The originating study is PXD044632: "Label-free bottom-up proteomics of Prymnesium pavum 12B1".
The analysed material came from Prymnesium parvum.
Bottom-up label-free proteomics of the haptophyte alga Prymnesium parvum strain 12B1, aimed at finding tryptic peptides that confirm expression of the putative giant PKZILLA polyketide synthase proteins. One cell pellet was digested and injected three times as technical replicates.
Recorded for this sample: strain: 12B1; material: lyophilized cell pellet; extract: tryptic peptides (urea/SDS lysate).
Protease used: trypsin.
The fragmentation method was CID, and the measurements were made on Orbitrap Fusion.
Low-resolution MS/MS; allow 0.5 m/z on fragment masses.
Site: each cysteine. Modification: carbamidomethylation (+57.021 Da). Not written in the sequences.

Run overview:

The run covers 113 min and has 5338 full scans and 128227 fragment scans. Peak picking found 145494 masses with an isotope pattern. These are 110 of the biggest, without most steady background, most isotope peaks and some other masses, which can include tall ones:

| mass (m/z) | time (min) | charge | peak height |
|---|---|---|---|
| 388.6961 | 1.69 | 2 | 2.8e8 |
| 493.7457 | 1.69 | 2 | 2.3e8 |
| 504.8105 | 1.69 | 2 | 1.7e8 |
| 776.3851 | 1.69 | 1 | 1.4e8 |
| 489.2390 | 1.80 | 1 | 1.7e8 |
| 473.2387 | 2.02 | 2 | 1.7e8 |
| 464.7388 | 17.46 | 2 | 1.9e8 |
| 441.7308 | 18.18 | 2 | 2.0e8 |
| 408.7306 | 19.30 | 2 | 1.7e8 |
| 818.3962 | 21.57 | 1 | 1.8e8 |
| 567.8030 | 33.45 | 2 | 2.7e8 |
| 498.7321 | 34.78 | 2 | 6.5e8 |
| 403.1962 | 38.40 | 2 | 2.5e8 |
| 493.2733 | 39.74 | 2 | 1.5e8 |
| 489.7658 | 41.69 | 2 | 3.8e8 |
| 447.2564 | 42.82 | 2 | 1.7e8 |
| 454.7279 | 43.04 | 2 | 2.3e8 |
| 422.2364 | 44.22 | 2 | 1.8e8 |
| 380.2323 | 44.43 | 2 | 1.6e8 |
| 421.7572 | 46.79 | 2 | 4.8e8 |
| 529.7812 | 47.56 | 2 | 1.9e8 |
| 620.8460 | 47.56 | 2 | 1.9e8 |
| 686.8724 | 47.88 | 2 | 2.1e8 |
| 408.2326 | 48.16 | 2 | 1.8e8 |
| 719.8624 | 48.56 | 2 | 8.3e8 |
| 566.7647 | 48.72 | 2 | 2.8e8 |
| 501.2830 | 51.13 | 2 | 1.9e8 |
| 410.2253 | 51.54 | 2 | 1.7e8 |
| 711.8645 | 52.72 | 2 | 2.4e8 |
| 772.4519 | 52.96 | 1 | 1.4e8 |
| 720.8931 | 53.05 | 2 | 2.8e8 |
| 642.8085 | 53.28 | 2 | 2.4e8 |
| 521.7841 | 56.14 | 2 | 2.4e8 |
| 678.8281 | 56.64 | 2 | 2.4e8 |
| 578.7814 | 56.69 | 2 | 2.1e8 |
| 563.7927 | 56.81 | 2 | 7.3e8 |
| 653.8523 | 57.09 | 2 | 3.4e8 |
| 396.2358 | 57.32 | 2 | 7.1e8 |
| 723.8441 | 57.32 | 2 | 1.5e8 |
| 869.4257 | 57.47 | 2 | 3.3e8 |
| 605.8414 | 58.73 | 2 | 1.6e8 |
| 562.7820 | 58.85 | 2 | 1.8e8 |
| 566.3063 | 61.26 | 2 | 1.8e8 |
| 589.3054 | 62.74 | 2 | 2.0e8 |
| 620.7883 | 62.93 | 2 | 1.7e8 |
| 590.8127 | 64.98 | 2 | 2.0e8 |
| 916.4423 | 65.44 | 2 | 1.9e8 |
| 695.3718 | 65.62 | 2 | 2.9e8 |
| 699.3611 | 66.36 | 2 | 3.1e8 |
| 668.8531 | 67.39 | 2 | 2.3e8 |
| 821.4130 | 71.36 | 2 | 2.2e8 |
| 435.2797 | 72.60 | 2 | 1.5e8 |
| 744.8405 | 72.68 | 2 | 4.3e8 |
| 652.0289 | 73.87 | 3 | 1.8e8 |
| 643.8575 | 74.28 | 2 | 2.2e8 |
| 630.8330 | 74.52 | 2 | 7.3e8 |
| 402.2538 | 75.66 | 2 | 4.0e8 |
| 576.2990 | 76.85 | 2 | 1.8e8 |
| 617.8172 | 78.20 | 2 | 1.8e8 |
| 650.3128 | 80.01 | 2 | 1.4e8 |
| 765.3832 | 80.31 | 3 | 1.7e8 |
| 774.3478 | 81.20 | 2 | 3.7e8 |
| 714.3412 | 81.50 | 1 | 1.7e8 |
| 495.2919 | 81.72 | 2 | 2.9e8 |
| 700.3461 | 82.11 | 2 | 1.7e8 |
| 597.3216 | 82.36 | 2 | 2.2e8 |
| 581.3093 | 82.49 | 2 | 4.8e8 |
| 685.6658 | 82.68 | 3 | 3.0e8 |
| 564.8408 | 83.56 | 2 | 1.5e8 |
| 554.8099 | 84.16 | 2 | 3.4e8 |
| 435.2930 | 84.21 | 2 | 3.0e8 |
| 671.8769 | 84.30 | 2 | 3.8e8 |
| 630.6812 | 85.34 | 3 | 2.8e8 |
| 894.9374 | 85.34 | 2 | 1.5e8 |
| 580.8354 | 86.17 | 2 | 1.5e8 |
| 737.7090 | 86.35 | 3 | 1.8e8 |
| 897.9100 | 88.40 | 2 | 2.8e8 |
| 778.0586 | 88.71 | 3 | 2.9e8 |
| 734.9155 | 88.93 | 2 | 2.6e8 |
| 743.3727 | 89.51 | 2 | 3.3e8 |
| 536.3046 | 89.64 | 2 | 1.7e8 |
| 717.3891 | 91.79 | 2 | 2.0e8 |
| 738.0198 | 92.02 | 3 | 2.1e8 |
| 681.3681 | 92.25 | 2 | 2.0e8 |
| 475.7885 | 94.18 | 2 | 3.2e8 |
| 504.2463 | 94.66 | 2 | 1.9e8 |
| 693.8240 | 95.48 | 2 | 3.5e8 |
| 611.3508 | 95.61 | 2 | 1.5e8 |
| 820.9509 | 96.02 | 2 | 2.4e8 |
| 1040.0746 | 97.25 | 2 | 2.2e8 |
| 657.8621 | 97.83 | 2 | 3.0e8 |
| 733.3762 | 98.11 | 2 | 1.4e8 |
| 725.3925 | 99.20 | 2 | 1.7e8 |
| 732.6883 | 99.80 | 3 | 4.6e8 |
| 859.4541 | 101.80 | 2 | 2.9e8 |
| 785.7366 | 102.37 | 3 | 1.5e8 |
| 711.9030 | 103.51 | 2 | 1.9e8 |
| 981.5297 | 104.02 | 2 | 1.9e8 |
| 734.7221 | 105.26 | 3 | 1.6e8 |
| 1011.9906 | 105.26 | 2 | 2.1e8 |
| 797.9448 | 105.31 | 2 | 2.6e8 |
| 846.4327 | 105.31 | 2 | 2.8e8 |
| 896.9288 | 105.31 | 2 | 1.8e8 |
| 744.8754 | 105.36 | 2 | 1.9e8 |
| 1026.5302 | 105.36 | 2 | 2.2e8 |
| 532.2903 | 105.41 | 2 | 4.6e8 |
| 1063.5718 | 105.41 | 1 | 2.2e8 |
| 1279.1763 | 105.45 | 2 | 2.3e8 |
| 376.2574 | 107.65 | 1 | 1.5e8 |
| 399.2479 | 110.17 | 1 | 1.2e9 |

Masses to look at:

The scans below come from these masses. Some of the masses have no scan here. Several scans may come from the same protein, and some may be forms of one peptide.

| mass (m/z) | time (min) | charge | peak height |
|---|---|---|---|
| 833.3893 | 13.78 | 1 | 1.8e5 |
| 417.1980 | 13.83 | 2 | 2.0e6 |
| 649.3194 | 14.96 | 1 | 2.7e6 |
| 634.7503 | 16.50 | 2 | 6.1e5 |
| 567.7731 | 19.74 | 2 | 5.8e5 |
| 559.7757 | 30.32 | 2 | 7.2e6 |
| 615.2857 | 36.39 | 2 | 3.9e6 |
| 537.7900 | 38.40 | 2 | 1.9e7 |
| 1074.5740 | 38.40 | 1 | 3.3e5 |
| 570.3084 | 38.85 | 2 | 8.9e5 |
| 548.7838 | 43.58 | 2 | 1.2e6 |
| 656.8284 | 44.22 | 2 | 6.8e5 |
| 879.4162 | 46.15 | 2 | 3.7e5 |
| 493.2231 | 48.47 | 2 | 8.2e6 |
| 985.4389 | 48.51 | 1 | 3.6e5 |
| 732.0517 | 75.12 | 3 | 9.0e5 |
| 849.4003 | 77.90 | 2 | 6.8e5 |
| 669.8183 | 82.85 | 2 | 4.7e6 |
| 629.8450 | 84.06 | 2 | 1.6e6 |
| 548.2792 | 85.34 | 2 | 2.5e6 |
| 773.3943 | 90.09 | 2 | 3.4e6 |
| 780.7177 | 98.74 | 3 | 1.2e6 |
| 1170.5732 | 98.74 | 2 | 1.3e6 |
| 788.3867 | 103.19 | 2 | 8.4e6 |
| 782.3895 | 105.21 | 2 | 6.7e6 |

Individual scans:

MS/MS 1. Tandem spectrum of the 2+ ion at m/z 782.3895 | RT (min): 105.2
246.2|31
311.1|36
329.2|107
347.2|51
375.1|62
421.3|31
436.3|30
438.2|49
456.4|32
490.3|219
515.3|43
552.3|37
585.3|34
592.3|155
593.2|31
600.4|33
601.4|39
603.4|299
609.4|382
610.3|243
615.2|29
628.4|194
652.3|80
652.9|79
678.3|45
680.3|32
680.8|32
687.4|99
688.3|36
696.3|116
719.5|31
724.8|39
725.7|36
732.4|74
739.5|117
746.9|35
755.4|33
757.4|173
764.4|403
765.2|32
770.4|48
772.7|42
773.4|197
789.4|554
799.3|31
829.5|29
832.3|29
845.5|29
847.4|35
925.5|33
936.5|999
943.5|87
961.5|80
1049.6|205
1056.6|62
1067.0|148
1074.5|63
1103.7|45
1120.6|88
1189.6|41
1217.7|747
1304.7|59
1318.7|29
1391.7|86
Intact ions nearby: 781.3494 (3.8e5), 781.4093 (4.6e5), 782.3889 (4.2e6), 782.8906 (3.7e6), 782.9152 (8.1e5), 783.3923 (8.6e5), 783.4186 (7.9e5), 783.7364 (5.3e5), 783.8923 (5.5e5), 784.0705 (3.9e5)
Peptide call: ATSSPAIFWLDEAR, probability 0.99
From: Isocitrate dehydrogenase (NADP(+)) (AB1Y20_004663, A0AB34IZW7)
Peak assignments:
246.2  y2
329.2  b4-H2O
347.2  b4
375.1  y3
490.3  y4
515.3  b6
585.3  y5-H2O
603.4  y5
609.4  y10(2+)
628.4  b7
652.9  y11(2+)
687.4  y12-H2O(2+)
696.3  y12(2+)
746.9  y13(2+)
757.4  b8-H2O
773.4  precursor-H2O(2+)
789.4  y6
936.5  y7
943.5  b9-H2O
961.5  b9
1049.6  y8
1056.6  b10-H2O
1074.5  b10
1120.6  y9
1189.6  b11
1217.7  y10
1304.7  y11
1318.7  b12
1391.7  y12

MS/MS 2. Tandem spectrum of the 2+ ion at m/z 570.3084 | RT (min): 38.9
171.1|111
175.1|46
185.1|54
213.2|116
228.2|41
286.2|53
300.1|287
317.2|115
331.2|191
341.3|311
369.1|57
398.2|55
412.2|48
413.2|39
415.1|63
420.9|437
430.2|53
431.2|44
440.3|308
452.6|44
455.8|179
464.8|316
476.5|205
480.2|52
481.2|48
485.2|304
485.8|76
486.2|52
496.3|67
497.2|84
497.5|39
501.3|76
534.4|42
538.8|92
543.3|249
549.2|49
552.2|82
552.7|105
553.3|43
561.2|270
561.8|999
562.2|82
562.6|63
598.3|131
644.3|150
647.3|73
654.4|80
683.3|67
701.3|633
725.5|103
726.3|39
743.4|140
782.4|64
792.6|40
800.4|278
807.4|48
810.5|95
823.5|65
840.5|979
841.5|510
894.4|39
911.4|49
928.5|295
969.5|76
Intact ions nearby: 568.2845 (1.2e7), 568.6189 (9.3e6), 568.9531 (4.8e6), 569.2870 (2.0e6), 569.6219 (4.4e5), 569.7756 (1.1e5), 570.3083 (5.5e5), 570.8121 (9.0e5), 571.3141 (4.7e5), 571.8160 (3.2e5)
Peptide call: AVEPGNAALAAR, probability 0.99
From: hydroxyacylglutathione hydrolase (AB1Y20_014030, A0AB34IFA3)
Peak assignments:
171.1  b2
175.1  y1
228.2  y2-H2O
300.1  b3
317.2  y3
369.1  a4
412.2  y4-H2O
420.9  y9(2+)
430.2  y4
485.2  y10(2+)
501.3  y5
561.2  precursor-H2O(2+)
743.4  y8
840.5  y9
841.5  y9 13C
894.4  b10
969.5  y10

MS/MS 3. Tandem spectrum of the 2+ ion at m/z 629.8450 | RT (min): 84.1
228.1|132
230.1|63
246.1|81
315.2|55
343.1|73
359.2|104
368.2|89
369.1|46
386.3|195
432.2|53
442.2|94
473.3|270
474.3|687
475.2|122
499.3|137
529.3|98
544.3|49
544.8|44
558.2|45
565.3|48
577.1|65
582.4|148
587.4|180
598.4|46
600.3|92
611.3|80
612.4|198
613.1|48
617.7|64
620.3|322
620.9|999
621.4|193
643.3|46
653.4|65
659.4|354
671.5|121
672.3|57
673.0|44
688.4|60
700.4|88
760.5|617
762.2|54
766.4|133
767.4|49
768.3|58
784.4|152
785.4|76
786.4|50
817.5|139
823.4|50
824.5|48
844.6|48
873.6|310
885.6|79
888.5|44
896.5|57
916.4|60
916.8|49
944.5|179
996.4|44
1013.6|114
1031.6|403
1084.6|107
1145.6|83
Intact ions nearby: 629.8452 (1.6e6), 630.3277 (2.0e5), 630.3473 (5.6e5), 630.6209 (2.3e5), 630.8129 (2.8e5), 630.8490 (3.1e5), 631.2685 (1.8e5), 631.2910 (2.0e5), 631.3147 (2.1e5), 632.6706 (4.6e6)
Peptide call: INSALTWNLAR, probability 0.99
From: Uncharacterized protein (AB1Y20_016082, A0AB34JYJ4)
Peak assignments:
228.1  b2
246.1  y2
315.2  b3
359.2  y3
368.2  b4-H2O
386.3  b4
473.3  y4
499.3  b5
582.4  b6-H2O
600.3  b6
620.9  precursor-H2O(2+)
659.4  y5
760.5  y6
786.4  b7
873.6  y7
944.5  y8
1013.6  b9
1031.6  y9
1084.6  b10
1145.6  y10

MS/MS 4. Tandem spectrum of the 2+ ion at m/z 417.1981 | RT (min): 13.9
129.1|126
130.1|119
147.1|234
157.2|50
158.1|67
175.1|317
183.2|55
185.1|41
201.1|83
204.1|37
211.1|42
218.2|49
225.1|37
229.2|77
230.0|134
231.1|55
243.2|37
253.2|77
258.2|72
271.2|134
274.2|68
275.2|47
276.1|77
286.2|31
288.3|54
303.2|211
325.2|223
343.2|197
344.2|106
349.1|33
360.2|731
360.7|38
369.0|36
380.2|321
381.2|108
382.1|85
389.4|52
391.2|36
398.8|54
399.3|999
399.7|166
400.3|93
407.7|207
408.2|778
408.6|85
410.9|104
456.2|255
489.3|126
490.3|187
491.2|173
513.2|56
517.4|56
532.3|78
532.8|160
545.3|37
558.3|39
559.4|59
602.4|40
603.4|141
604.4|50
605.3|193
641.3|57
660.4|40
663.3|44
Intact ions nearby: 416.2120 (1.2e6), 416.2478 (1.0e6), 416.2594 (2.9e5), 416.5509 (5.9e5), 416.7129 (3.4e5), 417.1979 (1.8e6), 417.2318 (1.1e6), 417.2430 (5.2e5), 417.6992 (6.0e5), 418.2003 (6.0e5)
Peptide call: EVNMGQR, probability 0.98
From: Medium-chain specific acyl-CoA dehydrogenase, mitochondrial (AB1Y20_004922, A0AB34J0A0)
Peak assignments:
158.1  y1-NH3
175.1  y1
201.1  a2
211.1  b2-H2O
229.2  b2
286.2  y2-NH3
303.2  y2
325.2  b3-H2O
343.2  b3
360.2  y3
408.2  precursor-H2O(2+)
456.2  b4-H2O
491.2  y4
513.2  b5-H2O
605.3  y5
641.3  b6-H2O

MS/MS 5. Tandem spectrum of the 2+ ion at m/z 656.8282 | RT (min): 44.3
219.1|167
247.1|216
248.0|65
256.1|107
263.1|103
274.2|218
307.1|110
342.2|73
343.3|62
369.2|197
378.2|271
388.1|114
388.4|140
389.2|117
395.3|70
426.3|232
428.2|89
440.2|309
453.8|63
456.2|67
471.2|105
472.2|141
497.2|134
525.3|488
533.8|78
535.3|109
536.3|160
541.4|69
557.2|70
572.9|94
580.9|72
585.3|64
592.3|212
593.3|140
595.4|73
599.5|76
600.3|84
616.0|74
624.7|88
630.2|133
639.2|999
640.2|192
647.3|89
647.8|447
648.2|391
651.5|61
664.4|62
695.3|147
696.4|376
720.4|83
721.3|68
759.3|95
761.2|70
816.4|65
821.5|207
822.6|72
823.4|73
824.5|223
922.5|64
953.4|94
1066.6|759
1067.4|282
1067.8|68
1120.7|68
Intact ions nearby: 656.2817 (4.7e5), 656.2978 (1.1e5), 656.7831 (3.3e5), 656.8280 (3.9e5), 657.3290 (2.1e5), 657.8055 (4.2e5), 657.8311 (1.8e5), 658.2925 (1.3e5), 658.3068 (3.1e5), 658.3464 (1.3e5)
Peptide call: FVGSTTQTLACK, probability 0.99
From: MHD domain-containing protein (AB1Y20_010005, A0AB34K5U6)
Peak assignments:
219.1  a2
247.1  b2
307.1  y2
378.2  y3
533.8  y10(2+)
592.3  y5
647.8  precursor-H2O(2+)
720.4  y6
721.3  b7
821.5  y7
822.6  y7 13C
922.5  y8
1066.6  y10
1067.4  y10 13C

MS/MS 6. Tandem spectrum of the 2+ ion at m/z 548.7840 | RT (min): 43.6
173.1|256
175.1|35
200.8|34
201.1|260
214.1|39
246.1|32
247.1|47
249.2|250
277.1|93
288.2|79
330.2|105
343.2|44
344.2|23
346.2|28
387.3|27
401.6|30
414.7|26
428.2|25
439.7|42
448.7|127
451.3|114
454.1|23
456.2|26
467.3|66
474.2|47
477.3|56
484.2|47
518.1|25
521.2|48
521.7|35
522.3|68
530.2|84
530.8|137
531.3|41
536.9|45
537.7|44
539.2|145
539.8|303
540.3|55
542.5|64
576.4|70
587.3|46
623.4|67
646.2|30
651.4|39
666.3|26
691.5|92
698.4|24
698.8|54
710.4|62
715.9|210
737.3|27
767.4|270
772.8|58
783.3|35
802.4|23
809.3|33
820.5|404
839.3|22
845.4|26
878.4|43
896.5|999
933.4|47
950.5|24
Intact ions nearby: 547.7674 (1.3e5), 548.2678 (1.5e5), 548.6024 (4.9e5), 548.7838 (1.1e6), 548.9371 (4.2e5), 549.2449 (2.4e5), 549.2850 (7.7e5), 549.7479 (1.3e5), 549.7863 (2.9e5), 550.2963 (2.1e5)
Peptide call: TVEGSTAYLR, probability 0.99
From: Pyrroline-5-carboxylate reductase (AB1Y20_002135, A0AB34J734)
Peak assignments:
173.1  a2
175.1  y1
201.1  b2
288.2  y2
330.2  b3
387.3  b4
448.7  y8(2+)
451.3  y3
456.2  b5-H2O
474.2  b5
522.3  y4
539.8  precursor-H2O(2+)
623.4  y5
710.4  y6
767.4  y7
809.3  b8
878.4  y8-H2O
896.5  y8

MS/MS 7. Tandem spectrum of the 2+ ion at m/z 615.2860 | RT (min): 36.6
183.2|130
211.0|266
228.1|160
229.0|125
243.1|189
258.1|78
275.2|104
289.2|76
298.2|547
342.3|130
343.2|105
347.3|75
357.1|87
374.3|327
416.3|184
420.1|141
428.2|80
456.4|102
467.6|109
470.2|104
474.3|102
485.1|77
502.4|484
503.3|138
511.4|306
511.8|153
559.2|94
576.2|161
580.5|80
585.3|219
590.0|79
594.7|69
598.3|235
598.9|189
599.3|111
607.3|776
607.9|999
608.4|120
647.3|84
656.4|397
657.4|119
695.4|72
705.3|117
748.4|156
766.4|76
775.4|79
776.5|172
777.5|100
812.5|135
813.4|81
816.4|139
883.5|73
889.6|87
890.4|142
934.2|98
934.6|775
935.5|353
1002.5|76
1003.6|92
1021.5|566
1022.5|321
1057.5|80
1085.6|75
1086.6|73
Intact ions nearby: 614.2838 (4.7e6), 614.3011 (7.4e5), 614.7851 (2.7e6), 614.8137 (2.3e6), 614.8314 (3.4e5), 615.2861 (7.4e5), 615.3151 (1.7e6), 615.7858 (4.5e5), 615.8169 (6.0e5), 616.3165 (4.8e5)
Peptide call: unknown

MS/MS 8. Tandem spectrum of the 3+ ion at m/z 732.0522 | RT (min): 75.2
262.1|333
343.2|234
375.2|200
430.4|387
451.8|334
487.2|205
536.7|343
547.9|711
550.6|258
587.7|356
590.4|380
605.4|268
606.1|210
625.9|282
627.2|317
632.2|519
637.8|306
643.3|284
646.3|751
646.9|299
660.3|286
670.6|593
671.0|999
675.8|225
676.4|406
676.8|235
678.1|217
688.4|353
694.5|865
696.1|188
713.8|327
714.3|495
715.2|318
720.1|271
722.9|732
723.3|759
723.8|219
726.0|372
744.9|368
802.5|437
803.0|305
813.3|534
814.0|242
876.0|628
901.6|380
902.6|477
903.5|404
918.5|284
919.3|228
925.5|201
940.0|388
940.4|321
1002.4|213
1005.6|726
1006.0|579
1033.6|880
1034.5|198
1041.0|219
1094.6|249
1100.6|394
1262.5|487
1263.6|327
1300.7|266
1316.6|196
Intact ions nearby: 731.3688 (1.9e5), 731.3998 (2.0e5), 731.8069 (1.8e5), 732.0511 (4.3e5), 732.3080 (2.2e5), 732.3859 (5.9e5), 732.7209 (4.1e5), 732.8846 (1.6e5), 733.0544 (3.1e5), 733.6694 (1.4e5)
Peptide call: IAMGAFDHTRPPVASGAVGLAR, probability 0.98
From: Medium-chain specific acyl-CoA dehydrogenase, mitochondrial (AB1Y20_004922, A0AB34J0A0)
Peak assignments:
547.9  y12(2+)
550.6  b10(2+)
625.9  y13(2+)
627.2  y19(3+)
643.3  y7
671.0  y20(3+)
676.4  y14(2+)
694.5  y21(3+)
726.0  precursor-H2O(3+)
744.9  y15(2+)
802.5  y16(2+)
876.0  y17(2+)
918.5  b19(2+)
940.0  y19(2+)
1005.6  y20(2+)
1041.0  y21(2+)
1094.6  y12
1100.6  b10

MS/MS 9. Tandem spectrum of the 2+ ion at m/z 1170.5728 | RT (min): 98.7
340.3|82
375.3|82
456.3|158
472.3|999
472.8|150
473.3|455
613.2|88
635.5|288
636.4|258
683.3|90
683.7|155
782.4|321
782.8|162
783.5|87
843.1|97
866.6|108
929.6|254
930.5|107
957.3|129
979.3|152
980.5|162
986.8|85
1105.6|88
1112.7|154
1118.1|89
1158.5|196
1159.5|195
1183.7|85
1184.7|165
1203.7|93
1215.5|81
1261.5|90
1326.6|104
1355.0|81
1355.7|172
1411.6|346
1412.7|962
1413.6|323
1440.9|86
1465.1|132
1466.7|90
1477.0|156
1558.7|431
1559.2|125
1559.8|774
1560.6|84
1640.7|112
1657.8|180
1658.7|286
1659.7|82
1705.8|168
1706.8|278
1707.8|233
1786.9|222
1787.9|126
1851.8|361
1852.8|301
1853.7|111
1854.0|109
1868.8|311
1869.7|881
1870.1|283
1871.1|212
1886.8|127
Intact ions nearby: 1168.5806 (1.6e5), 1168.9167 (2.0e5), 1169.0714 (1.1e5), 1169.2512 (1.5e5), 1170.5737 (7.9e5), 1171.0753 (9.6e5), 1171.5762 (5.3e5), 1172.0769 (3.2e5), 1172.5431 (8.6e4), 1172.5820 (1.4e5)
Peptide call: VVADAVQVFGGNGFNTEYPVEK, probability 0.90
From: Medium-chain specific acyl-CoA dehydrogenase, mitochondrial (AB1Y20_004922, A0AB34J0A0)
Peak assignments:
375.3  y3
456.3  b5
472.3  y4
635.5  y5
683.3  b7
782.4  b8
929.6  b9
930.5  b9 13C
979.3  y8
1183.7  y10
1411.6  y13
1558.7  y14
1559.8  b16-NH3
1560.6  b16-NH3 13C
1640.7  y15-NH3
1657.8  y15
1705.8  b17
1868.8  b18

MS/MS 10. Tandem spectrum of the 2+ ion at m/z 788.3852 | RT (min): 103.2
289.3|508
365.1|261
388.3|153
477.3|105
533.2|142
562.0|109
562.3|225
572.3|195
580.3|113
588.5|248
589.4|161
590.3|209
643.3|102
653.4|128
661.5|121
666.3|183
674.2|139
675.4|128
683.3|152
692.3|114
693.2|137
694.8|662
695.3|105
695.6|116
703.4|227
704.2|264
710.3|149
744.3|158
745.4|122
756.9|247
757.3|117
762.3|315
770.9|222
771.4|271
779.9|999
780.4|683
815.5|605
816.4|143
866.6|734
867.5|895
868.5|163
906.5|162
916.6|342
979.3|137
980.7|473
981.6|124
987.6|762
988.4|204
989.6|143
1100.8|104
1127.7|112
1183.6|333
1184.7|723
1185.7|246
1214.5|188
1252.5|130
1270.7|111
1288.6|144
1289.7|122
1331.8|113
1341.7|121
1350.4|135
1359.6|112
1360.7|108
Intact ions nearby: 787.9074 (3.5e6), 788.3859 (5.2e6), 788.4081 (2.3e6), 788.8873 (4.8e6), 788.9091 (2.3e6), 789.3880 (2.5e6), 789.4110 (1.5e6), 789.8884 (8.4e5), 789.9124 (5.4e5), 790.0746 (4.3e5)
Peptide call: STGFGM[+15.9949]IYDSLVAAK, probability 0.99
From: 40S ribosomal protein S24 (AB1Y20_023700, A0AB34JE68)
Peak assignments:
289.3  y3
388.3  y4
588.5  y6
694.8  y13(2+)
703.4  y7
710.3  b7
779.9  precursor-H2O(2+)
866.6  y8
1183.6  y11

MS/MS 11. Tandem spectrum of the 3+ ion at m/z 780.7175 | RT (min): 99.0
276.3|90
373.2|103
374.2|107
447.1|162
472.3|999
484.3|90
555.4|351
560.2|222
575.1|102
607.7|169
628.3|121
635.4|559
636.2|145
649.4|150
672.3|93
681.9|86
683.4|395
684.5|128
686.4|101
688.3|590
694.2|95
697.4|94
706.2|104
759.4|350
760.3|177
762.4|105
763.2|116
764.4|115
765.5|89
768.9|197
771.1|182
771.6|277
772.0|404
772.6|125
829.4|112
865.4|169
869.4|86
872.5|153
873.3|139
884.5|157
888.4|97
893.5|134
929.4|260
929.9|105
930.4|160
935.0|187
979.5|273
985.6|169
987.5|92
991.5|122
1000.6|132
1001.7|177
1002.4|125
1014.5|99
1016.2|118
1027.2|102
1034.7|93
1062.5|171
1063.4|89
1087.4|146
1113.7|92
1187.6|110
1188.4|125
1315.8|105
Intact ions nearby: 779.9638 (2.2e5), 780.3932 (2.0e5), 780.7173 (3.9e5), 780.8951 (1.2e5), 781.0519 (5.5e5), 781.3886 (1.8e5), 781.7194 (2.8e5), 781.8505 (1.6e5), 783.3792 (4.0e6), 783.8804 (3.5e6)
Same neutral mass as scan 9, in a different charge state and at about the same time. Shared peaks include scan 9's b7, b9, y4, y5 and y8.
Peptide call: VVADAVQVFGGNGFNTEYPVEK, probability 0.90
From: Medium-chain specific acyl-CoA dehydrogenase, mitochondrial (AB1Y20_004922, A0AB34J0A0)
Peak assignments:
276.3  y2
472.3  y4
555.4  b6
635.4  y5
636.2  y5 13C
649.4  y11(2+)
672.3  b14-H2O(2+)
683.4  b7
684.5  b7 13C
706.2  y13(2+)
764.4  y6
829.4  y15(2+)
865.4  y7
893.5  y16(2+)
929.4  b9
935.0  b18(2+)
979.5  y8

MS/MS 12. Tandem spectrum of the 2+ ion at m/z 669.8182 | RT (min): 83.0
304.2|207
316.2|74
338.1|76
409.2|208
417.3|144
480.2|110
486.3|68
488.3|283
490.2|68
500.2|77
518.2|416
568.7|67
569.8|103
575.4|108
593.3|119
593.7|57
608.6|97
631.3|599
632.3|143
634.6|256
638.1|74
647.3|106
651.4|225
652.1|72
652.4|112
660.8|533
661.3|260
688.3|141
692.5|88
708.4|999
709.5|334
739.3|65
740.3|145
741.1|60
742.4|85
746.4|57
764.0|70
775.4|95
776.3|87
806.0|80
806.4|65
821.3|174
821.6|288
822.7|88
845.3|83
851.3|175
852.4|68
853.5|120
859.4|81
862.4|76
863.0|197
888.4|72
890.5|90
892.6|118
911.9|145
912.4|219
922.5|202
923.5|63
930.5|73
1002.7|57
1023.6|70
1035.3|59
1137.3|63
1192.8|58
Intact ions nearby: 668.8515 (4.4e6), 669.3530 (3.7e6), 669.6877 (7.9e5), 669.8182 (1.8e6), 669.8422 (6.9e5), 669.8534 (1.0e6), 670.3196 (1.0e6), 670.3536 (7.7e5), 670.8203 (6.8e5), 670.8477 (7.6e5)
Peptide call: AMDEAIGYALER, probability 0.99
From: Medium-chain specific acyl-CoA dehydrogenase, mitochondrial (AB1Y20_004922, A0AB34J0A0)
Peak assignments:
304.2  y2
417.3  y3
488.3  y4
490.2  a5
500.2  b5-H2O
518.2  b5
568.7  y10(2+)
631.3  b6
632.3  b6 13C
634.6  y11(2+)
651.4  y5
660.8  precursor-H2O(2+)
688.3  b7
708.4  y6
709.5  y6 13C
821.6  y7
822.7  y7 13C
851.3  b8
852.4  b8 13C
892.6  y8
922.5  b9
923.5  b9 13C

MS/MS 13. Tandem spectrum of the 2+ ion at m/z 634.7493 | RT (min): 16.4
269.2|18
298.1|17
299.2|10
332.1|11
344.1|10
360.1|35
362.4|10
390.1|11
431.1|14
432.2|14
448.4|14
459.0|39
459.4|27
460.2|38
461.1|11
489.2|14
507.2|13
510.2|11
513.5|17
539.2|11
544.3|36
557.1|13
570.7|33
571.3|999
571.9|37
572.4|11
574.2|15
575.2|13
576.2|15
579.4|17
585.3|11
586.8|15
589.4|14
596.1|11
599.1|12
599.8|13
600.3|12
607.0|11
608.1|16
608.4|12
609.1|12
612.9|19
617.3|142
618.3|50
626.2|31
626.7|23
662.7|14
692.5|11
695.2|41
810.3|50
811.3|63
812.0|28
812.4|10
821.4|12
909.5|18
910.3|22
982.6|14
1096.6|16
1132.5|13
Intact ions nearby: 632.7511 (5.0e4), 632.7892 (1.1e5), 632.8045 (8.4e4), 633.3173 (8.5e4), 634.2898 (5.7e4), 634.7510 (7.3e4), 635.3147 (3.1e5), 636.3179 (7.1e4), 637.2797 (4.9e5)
Peptide call: GACAVDSCSGER, probability 0.90
From: Methyltransferase FkbM domain-containing protein (AB1Y20_004133, A0AB34J6S1)
Peak assignments:
360.1  b4
459.0  b5
570.7  y10(2+)
695.2  y6
810.3  y7

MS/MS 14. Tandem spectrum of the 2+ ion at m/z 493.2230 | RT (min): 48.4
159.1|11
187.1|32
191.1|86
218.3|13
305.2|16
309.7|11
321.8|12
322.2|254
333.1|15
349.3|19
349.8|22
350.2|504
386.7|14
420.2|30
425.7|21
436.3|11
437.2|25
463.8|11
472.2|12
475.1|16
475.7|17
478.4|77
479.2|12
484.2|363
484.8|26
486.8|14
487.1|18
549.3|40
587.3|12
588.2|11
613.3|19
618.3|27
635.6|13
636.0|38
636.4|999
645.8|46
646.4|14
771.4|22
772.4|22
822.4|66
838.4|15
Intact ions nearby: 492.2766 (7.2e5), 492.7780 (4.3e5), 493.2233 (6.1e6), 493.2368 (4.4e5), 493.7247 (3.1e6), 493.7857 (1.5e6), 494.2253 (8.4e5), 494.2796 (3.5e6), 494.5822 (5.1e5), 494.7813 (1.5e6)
Peptide call: YWSEAMAK, probability 0.99
From: Isocitrate dehydrogenase (NADP(+)) (AB1Y20_004663, A0AB34IZW7)
Peak assignments:
322.2  a2
350.2  b2
420.2  y4
437.2  b3
484.2  precursor-H2O(2+)
549.3  y5
618.3  y6-H2O
636.4  y6
822.4  y7

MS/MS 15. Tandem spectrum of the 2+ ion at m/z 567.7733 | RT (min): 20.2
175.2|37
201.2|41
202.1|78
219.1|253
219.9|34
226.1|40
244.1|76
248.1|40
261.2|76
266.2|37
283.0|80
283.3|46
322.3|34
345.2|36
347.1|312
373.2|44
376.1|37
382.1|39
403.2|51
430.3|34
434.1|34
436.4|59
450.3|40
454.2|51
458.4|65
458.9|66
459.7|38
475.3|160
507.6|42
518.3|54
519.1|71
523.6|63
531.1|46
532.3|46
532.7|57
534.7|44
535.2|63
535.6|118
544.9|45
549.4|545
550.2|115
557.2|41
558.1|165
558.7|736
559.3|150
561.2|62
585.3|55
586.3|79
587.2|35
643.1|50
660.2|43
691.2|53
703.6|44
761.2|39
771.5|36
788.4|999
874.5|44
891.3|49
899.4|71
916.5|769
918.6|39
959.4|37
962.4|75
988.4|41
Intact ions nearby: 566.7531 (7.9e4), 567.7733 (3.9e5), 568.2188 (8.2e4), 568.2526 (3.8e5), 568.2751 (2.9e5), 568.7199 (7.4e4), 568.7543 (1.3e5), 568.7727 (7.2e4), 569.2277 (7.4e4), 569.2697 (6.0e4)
Peptide call: AM[+15.9949]QPSETLNK, probability 0.99
From: Isocitrate dehydrogenase (NADP(+)) (AB1Y20_004663, A0AB34IZW7)
Peak assignments:
219.1  b2
244.1  y2-NH3
261.2  y2
347.1  b3
475.3  y4
532.3  y9(2+)
558.7  precursor-H2O(2+)
586.3  y5-H2O
660.2  b6
761.2  b7
788.4  y7
874.5  b8
916.5  y8
988.4  b9

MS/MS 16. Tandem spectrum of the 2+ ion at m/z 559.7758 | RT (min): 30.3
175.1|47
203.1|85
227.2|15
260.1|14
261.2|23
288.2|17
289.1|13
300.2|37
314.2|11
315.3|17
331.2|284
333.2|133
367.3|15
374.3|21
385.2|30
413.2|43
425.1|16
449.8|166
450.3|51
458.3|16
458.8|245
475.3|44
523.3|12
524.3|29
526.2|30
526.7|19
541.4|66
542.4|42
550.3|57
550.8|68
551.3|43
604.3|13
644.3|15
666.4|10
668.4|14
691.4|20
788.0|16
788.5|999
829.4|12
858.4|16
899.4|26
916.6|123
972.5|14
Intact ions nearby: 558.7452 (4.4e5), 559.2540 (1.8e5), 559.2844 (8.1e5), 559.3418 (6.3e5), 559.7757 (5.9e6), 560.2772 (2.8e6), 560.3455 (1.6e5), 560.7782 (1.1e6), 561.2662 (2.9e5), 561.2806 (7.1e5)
Relative to scan 15, the neutral mass is about 15.99 Da lighter. Shared peaks include scan 15's y2, y4, y7 and y8. Shifted by that mass: scan 15's b2 to 203.1, b3 to 331.2, b6 to 644.3, b8 to 858.4, b9 to 972.5.
Peptide call: AMQPSETLNK, probability 0.99
From: Isocitrate dehydrogenase (NADP(+)) (AB1Y20_004663, A0AB34IZW7)
Peak assignments:
175.1  a2
203.1  b2
261.2  y2
331.2  b3
374.3  y3
449.8  y8-H2O(2+)
458.8  y8(2+)
475.3  y4
524.3  y9(2+)
550.8  precursor-H2O(2+)
644.3  b6
691.4  y6
788.5  y7
858.4  b8
899.4  y8-NH3
916.6  y8
972.5  b9

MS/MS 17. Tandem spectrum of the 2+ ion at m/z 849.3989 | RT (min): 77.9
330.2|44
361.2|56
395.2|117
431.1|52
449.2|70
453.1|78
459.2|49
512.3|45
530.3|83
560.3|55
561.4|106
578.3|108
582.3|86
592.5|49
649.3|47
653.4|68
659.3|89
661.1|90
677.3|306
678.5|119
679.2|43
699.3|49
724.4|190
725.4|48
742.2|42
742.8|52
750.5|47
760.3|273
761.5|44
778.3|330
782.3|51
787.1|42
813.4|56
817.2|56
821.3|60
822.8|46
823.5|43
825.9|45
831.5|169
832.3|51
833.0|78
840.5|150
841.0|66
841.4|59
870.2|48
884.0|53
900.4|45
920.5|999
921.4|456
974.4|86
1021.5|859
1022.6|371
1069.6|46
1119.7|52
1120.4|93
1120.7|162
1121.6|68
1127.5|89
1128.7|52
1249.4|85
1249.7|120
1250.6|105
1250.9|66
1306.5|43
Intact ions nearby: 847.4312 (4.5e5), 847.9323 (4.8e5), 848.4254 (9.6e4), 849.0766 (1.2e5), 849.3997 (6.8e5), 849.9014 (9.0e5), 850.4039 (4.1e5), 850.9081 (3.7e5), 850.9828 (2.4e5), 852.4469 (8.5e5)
Peptide call: FTAEEVTPVAAEYDR, probability 0.99
From: Medium-chain specific acyl-CoA dehydrogenase, mitochondrial (AB1Y20_004922, A0AB34J0A0)
Peak assignments:
431.1  b4-H2O
449.2  b4
453.1  y3
560.3  b5-H2O
578.3  b5
582.3  y4
649.3  a6
653.4  y5
659.3  b6-H2O
677.3  b6
678.5  b6 13C
724.4  y6
760.3  b7-H2O
778.3  b7
823.5  y7
840.5  precursor-H2O(2+)
920.5  y8
921.4  y8 13C
974.4  b9
1021.5  y9
1022.6  y9 13C
1120.7  y10
1121.6  y10 13C
1249.7  y11
1250.6  y11 13C

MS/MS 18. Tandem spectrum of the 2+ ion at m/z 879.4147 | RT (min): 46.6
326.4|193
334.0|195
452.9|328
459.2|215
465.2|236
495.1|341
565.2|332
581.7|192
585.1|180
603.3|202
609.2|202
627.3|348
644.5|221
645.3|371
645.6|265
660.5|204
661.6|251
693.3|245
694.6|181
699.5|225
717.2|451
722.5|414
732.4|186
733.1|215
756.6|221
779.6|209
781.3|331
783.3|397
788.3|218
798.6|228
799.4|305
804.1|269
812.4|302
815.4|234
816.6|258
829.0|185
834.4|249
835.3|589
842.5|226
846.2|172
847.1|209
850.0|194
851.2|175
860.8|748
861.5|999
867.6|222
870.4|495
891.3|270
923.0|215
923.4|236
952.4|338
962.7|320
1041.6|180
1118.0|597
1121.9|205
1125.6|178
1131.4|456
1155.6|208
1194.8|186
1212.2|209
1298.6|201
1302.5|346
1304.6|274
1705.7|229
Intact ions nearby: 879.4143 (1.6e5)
Peptide call: AGGAAAGGGGGGGGWGGGGGTLAK, probability 0.90
From: Uncharacterized protein (AB1Y20_010876, A0AB34IQ04)
Peak assignments:
495.1  b8-H2O
603.3  y7
609.2  b10-H2O
627.3  b10
660.5  y8
717.2  y9
815.4  y22(2+)
870.4  precursor-H2O(2+)
1131.4  y14
1155.6  b17
1212.2  b18
1302.5  y17

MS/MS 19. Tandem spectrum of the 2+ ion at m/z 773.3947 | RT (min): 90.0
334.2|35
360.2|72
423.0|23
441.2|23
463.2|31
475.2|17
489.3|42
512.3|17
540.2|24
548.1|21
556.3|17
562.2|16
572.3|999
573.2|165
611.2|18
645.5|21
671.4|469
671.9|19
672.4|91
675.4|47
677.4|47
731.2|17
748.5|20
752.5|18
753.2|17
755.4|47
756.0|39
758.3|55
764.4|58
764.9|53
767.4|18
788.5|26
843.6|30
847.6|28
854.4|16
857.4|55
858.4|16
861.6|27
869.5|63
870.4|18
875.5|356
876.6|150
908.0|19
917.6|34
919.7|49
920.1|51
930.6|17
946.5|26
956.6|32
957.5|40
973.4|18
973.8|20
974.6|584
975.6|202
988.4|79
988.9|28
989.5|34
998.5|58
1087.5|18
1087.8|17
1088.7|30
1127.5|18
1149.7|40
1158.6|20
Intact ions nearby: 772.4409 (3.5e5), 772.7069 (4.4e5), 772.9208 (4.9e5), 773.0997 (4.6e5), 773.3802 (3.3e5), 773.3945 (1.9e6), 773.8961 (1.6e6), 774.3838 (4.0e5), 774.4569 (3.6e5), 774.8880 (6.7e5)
Peptide call: GITFEEVVVPDANR, probability 0.99
From: Medium-chain specific acyl-CoA dehydrogenase, mitochondrial (AB1Y20_004922, A0AB34J0A0)
Peak assignments:
360.2  y3
572.3  y5
573.2  y5 13C
671.4  y6
677.4  b6
758.3  b7-H2O
764.4  precursor-H2O(2+)
847.6  a8
857.4  b8-H2O
858.4  b8-H2O 13C
869.5  y8
870.4  y8 13C
875.5  b8
876.6  b8 13C
956.6  b9-H2O
974.6  b9
975.6  b9 13C
998.5  y9

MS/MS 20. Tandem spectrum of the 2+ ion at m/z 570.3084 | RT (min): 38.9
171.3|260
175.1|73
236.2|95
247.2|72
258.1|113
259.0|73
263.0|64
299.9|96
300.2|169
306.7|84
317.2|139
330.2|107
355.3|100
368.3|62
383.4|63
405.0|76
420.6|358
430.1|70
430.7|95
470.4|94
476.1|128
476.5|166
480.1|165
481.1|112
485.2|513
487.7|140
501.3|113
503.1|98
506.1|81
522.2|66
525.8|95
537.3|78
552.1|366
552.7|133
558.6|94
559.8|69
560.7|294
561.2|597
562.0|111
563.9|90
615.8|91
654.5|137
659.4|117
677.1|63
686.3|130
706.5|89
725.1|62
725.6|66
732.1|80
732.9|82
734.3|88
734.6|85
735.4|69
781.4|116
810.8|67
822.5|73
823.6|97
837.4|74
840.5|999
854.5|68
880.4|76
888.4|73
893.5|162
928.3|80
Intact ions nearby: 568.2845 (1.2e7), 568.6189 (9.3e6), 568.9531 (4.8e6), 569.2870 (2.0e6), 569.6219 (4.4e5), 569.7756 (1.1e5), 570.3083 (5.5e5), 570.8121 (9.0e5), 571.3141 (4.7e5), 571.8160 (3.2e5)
Same precursor as scan 2 and at about the same time. Recurring here: that scan's b3, y1, y3, y4, y5, y9, y9(2+) and y10(2+).
Peptide call: AVEPGNAALAAR, probability 0.99
From: hydroxyacylglutathione hydrolase (AB1Y20_014030, A0AB34IFA3)
Peak assignments:
171.3  b2
175.1  y1
300.2  b3
317.2  y3
420.6  y9(2+)
430.1  y4
485.2  y10(2+)
501.3  y5
561.2  precursor-H2O(2+)
686.3  y7
822.5  y9-H2O
840.5  y9

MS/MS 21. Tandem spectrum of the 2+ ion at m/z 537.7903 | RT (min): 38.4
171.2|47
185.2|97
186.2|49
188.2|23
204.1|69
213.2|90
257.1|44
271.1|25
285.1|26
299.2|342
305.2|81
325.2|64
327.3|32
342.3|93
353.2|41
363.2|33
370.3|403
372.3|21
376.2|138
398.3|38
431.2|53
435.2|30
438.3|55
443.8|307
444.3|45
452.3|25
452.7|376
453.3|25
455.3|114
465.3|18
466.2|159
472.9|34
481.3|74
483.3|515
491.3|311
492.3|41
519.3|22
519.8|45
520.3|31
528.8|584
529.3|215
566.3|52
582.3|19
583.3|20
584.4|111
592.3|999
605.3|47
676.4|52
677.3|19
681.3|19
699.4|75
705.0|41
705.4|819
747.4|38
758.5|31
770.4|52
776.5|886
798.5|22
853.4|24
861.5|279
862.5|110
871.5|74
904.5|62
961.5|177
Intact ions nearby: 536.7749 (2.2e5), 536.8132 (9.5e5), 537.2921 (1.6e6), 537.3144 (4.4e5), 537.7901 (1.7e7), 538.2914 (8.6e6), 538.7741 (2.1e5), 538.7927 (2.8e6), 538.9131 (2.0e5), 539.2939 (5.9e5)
Peptide call: LGQALTDATGK, probability 0.99
From: Isocitrate dehydrogenase (NADP(+)) (AB1Y20_004663, A0AB34IZW7)
Peak assignments:
171.2  b2
204.1  y2
271.1  a3
299.2  b3
305.2  y3
342.3  a4
353.2  b4-NH3
370.3  b4
376.2  y4
452.7  y9(2+)
455.3  a5
465.3  b5-H2O
466.2  b5-NH3
481.3  y10(2+)
483.3  b5
491.3  y5
492.3  y5 13C
528.8  precursor-H2O(2+)
566.3  b6-H2O
584.4  b6
592.3  y6
681.3  b7-H2O
699.4  b7
705.4  y7
758.5  y8-H2O
770.4  b8
776.5  y8
853.4  b9-H2O
871.5  b9
904.5  y9
961.5  y10

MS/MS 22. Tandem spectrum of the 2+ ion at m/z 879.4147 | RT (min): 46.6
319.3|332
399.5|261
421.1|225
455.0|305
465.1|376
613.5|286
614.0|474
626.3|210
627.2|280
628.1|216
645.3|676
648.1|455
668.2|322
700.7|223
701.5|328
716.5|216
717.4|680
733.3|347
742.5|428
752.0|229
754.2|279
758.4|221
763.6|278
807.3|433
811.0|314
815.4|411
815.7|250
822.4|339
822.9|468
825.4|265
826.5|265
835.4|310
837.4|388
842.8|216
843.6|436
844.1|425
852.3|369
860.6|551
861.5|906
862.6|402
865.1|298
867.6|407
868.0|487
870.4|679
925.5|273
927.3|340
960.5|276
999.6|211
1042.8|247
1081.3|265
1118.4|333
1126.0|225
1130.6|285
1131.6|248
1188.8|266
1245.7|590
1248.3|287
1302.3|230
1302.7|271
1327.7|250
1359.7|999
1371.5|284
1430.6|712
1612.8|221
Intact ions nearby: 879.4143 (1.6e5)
Same precursor as scan 18 and at about the same time. Shared peaks include scan 18's b10, y9, y17 and y22(2+).
Peptide call: AGGAAAGGGGGGGGWGGGGGTLAK, probability 0.90
From: Uncharacterized protein (AB1Y20_010876, A0AB34IQ04)
Peak assignments:
399.5  b6
627.2  b10
717.4  y9
815.4  y22(2+)
837.4  b14-H2O
844.1  y23(2+)
870.4  precursor-H2O(2+)
960.5  y11
999.6  y12-H2O
1188.8  y15
1245.7  y16
1302.7  y17
1359.7  y18
1430.6  y19
1612.8  y22-NH3

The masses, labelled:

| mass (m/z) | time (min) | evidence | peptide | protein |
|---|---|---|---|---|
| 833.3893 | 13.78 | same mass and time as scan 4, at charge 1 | EVNMGQR | Medium-chain specific acyl-CoA dehydrogenase, mitochondrial (A0AB34J0A0) |
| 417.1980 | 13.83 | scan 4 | EVNMGQR | Medium-chain specific acyl-CoA dehydrogenase, mitochondrial (A0AB34J0A0) |
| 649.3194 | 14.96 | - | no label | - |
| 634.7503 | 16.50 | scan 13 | GACAVDSCSGER | Methyltransferase FkbM domain-containing protein (A0AB34J6S1) |
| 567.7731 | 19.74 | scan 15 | AM[+15.9949]QPSETLNK | Isocitrate dehydrogenase (NADP(+)) (A0AB34IZW7) |
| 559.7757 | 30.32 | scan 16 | AMQPSETLNK | Isocitrate dehydrogenase (NADP(+)) (A0AB34IZW7) |
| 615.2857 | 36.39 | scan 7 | no label | - |
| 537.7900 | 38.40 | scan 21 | LGQALTDATGK | Isocitrate dehydrogenase (NADP(+)) (A0AB34IZW7) |
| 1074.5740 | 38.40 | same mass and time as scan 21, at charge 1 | LGQALTDATGK | Isocitrate dehydrogenase (NADP(+)) (A0AB34IZW7) |
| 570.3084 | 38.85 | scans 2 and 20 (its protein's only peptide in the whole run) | AVEPGNAALAAR | hydroxyacylglutathione hydrolase (A0AB34IFA3) (rests on one peptide) |
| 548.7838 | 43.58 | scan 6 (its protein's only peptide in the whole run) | TVEGSTAYLR | Pyrroline-5-carboxylate reductase (A0AB34J734) (rests on one peptide) |
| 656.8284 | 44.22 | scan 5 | FVGSTTQTLACK | MHD domain-containing protein (A0AB34K5U6) |
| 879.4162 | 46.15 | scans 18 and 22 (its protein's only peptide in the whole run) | AGGAAAGGGGGGGGWGGGGGTLAK | Uncharacterized protein (A0AB34IQ04) (rests on one peptide) |
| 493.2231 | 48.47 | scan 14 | YWSEAMAK | Isocitrate dehydrogenase (NADP(+)) (A0AB34IZW7) |
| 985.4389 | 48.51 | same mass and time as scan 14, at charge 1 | YWSEAMAK | Isocitrate dehydrogenase (NADP(+)) (A0AB34IZW7) |
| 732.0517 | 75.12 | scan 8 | IAMGAFDHTRPPVASGAVGLAR | Medium-chain specific acyl-CoA dehydrogenase, mitochondrial (A0AB34J0A0) |
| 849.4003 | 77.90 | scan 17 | FTAEEVTPVAAEYDR | Medium-chain specific acyl-CoA dehydrogenase, mitochondrial (A0AB34J0A0) |
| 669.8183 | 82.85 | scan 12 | AMDEAIGYALER | Medium-chain specific acyl-CoA dehydrogenase, mitochondrial (A0AB34J0A0) |
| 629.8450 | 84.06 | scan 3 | INSALTWNLAR | Uncharacterized protein (A0AB34JYJ4) |
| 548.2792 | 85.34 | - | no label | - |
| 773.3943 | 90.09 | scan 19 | GITFEEVVVPDANR | Medium-chain specific acyl-CoA dehydrogenase, mitochondrial (A0AB34J0A0) |
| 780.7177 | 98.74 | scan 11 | VVADAVQVFGGNGFNTEYPVEK | Medium-chain specific acyl-CoA dehydrogenase, mitochondrial (A0AB34J0A0) |
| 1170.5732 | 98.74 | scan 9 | VVADAVQVFGGNGFNTEYPVEK | Medium-chain specific acyl-CoA dehydrogenase, mitochondrial (A0AB34J0A0) |
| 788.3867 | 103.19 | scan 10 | STGFGM[+15.9949]IYDSLVAAK | 40S ribosomal protein S24 (A0AB34JE68) |
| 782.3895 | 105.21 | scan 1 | ATSSPAIFWLDEAR | Isocitrate dehydrogenase (NADP(+)) (A0AB34IZW7) |

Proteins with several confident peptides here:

- Scans 1, 14, 15, 16 and 21: 4 peptides of Isocitrate dehydrogenase (NADP(+)) (AB1Y20_004663, A0AB34IZW7). These scans cover residues 493-506, 643-653, 680-687 and 734-743 of its 746 residues.
- Scans 4, 8, 9, 11, 12, 17 and 19: 6 peptides of Medium-chain specific acyl-CoA dehydrogenase, mitochondrial (AB1Y20_004922, A0AB34J0A0). These scans cover residues 59-73, 239-245, 251-264, 274-295, 297-308 and 370-391 of its 427 residues.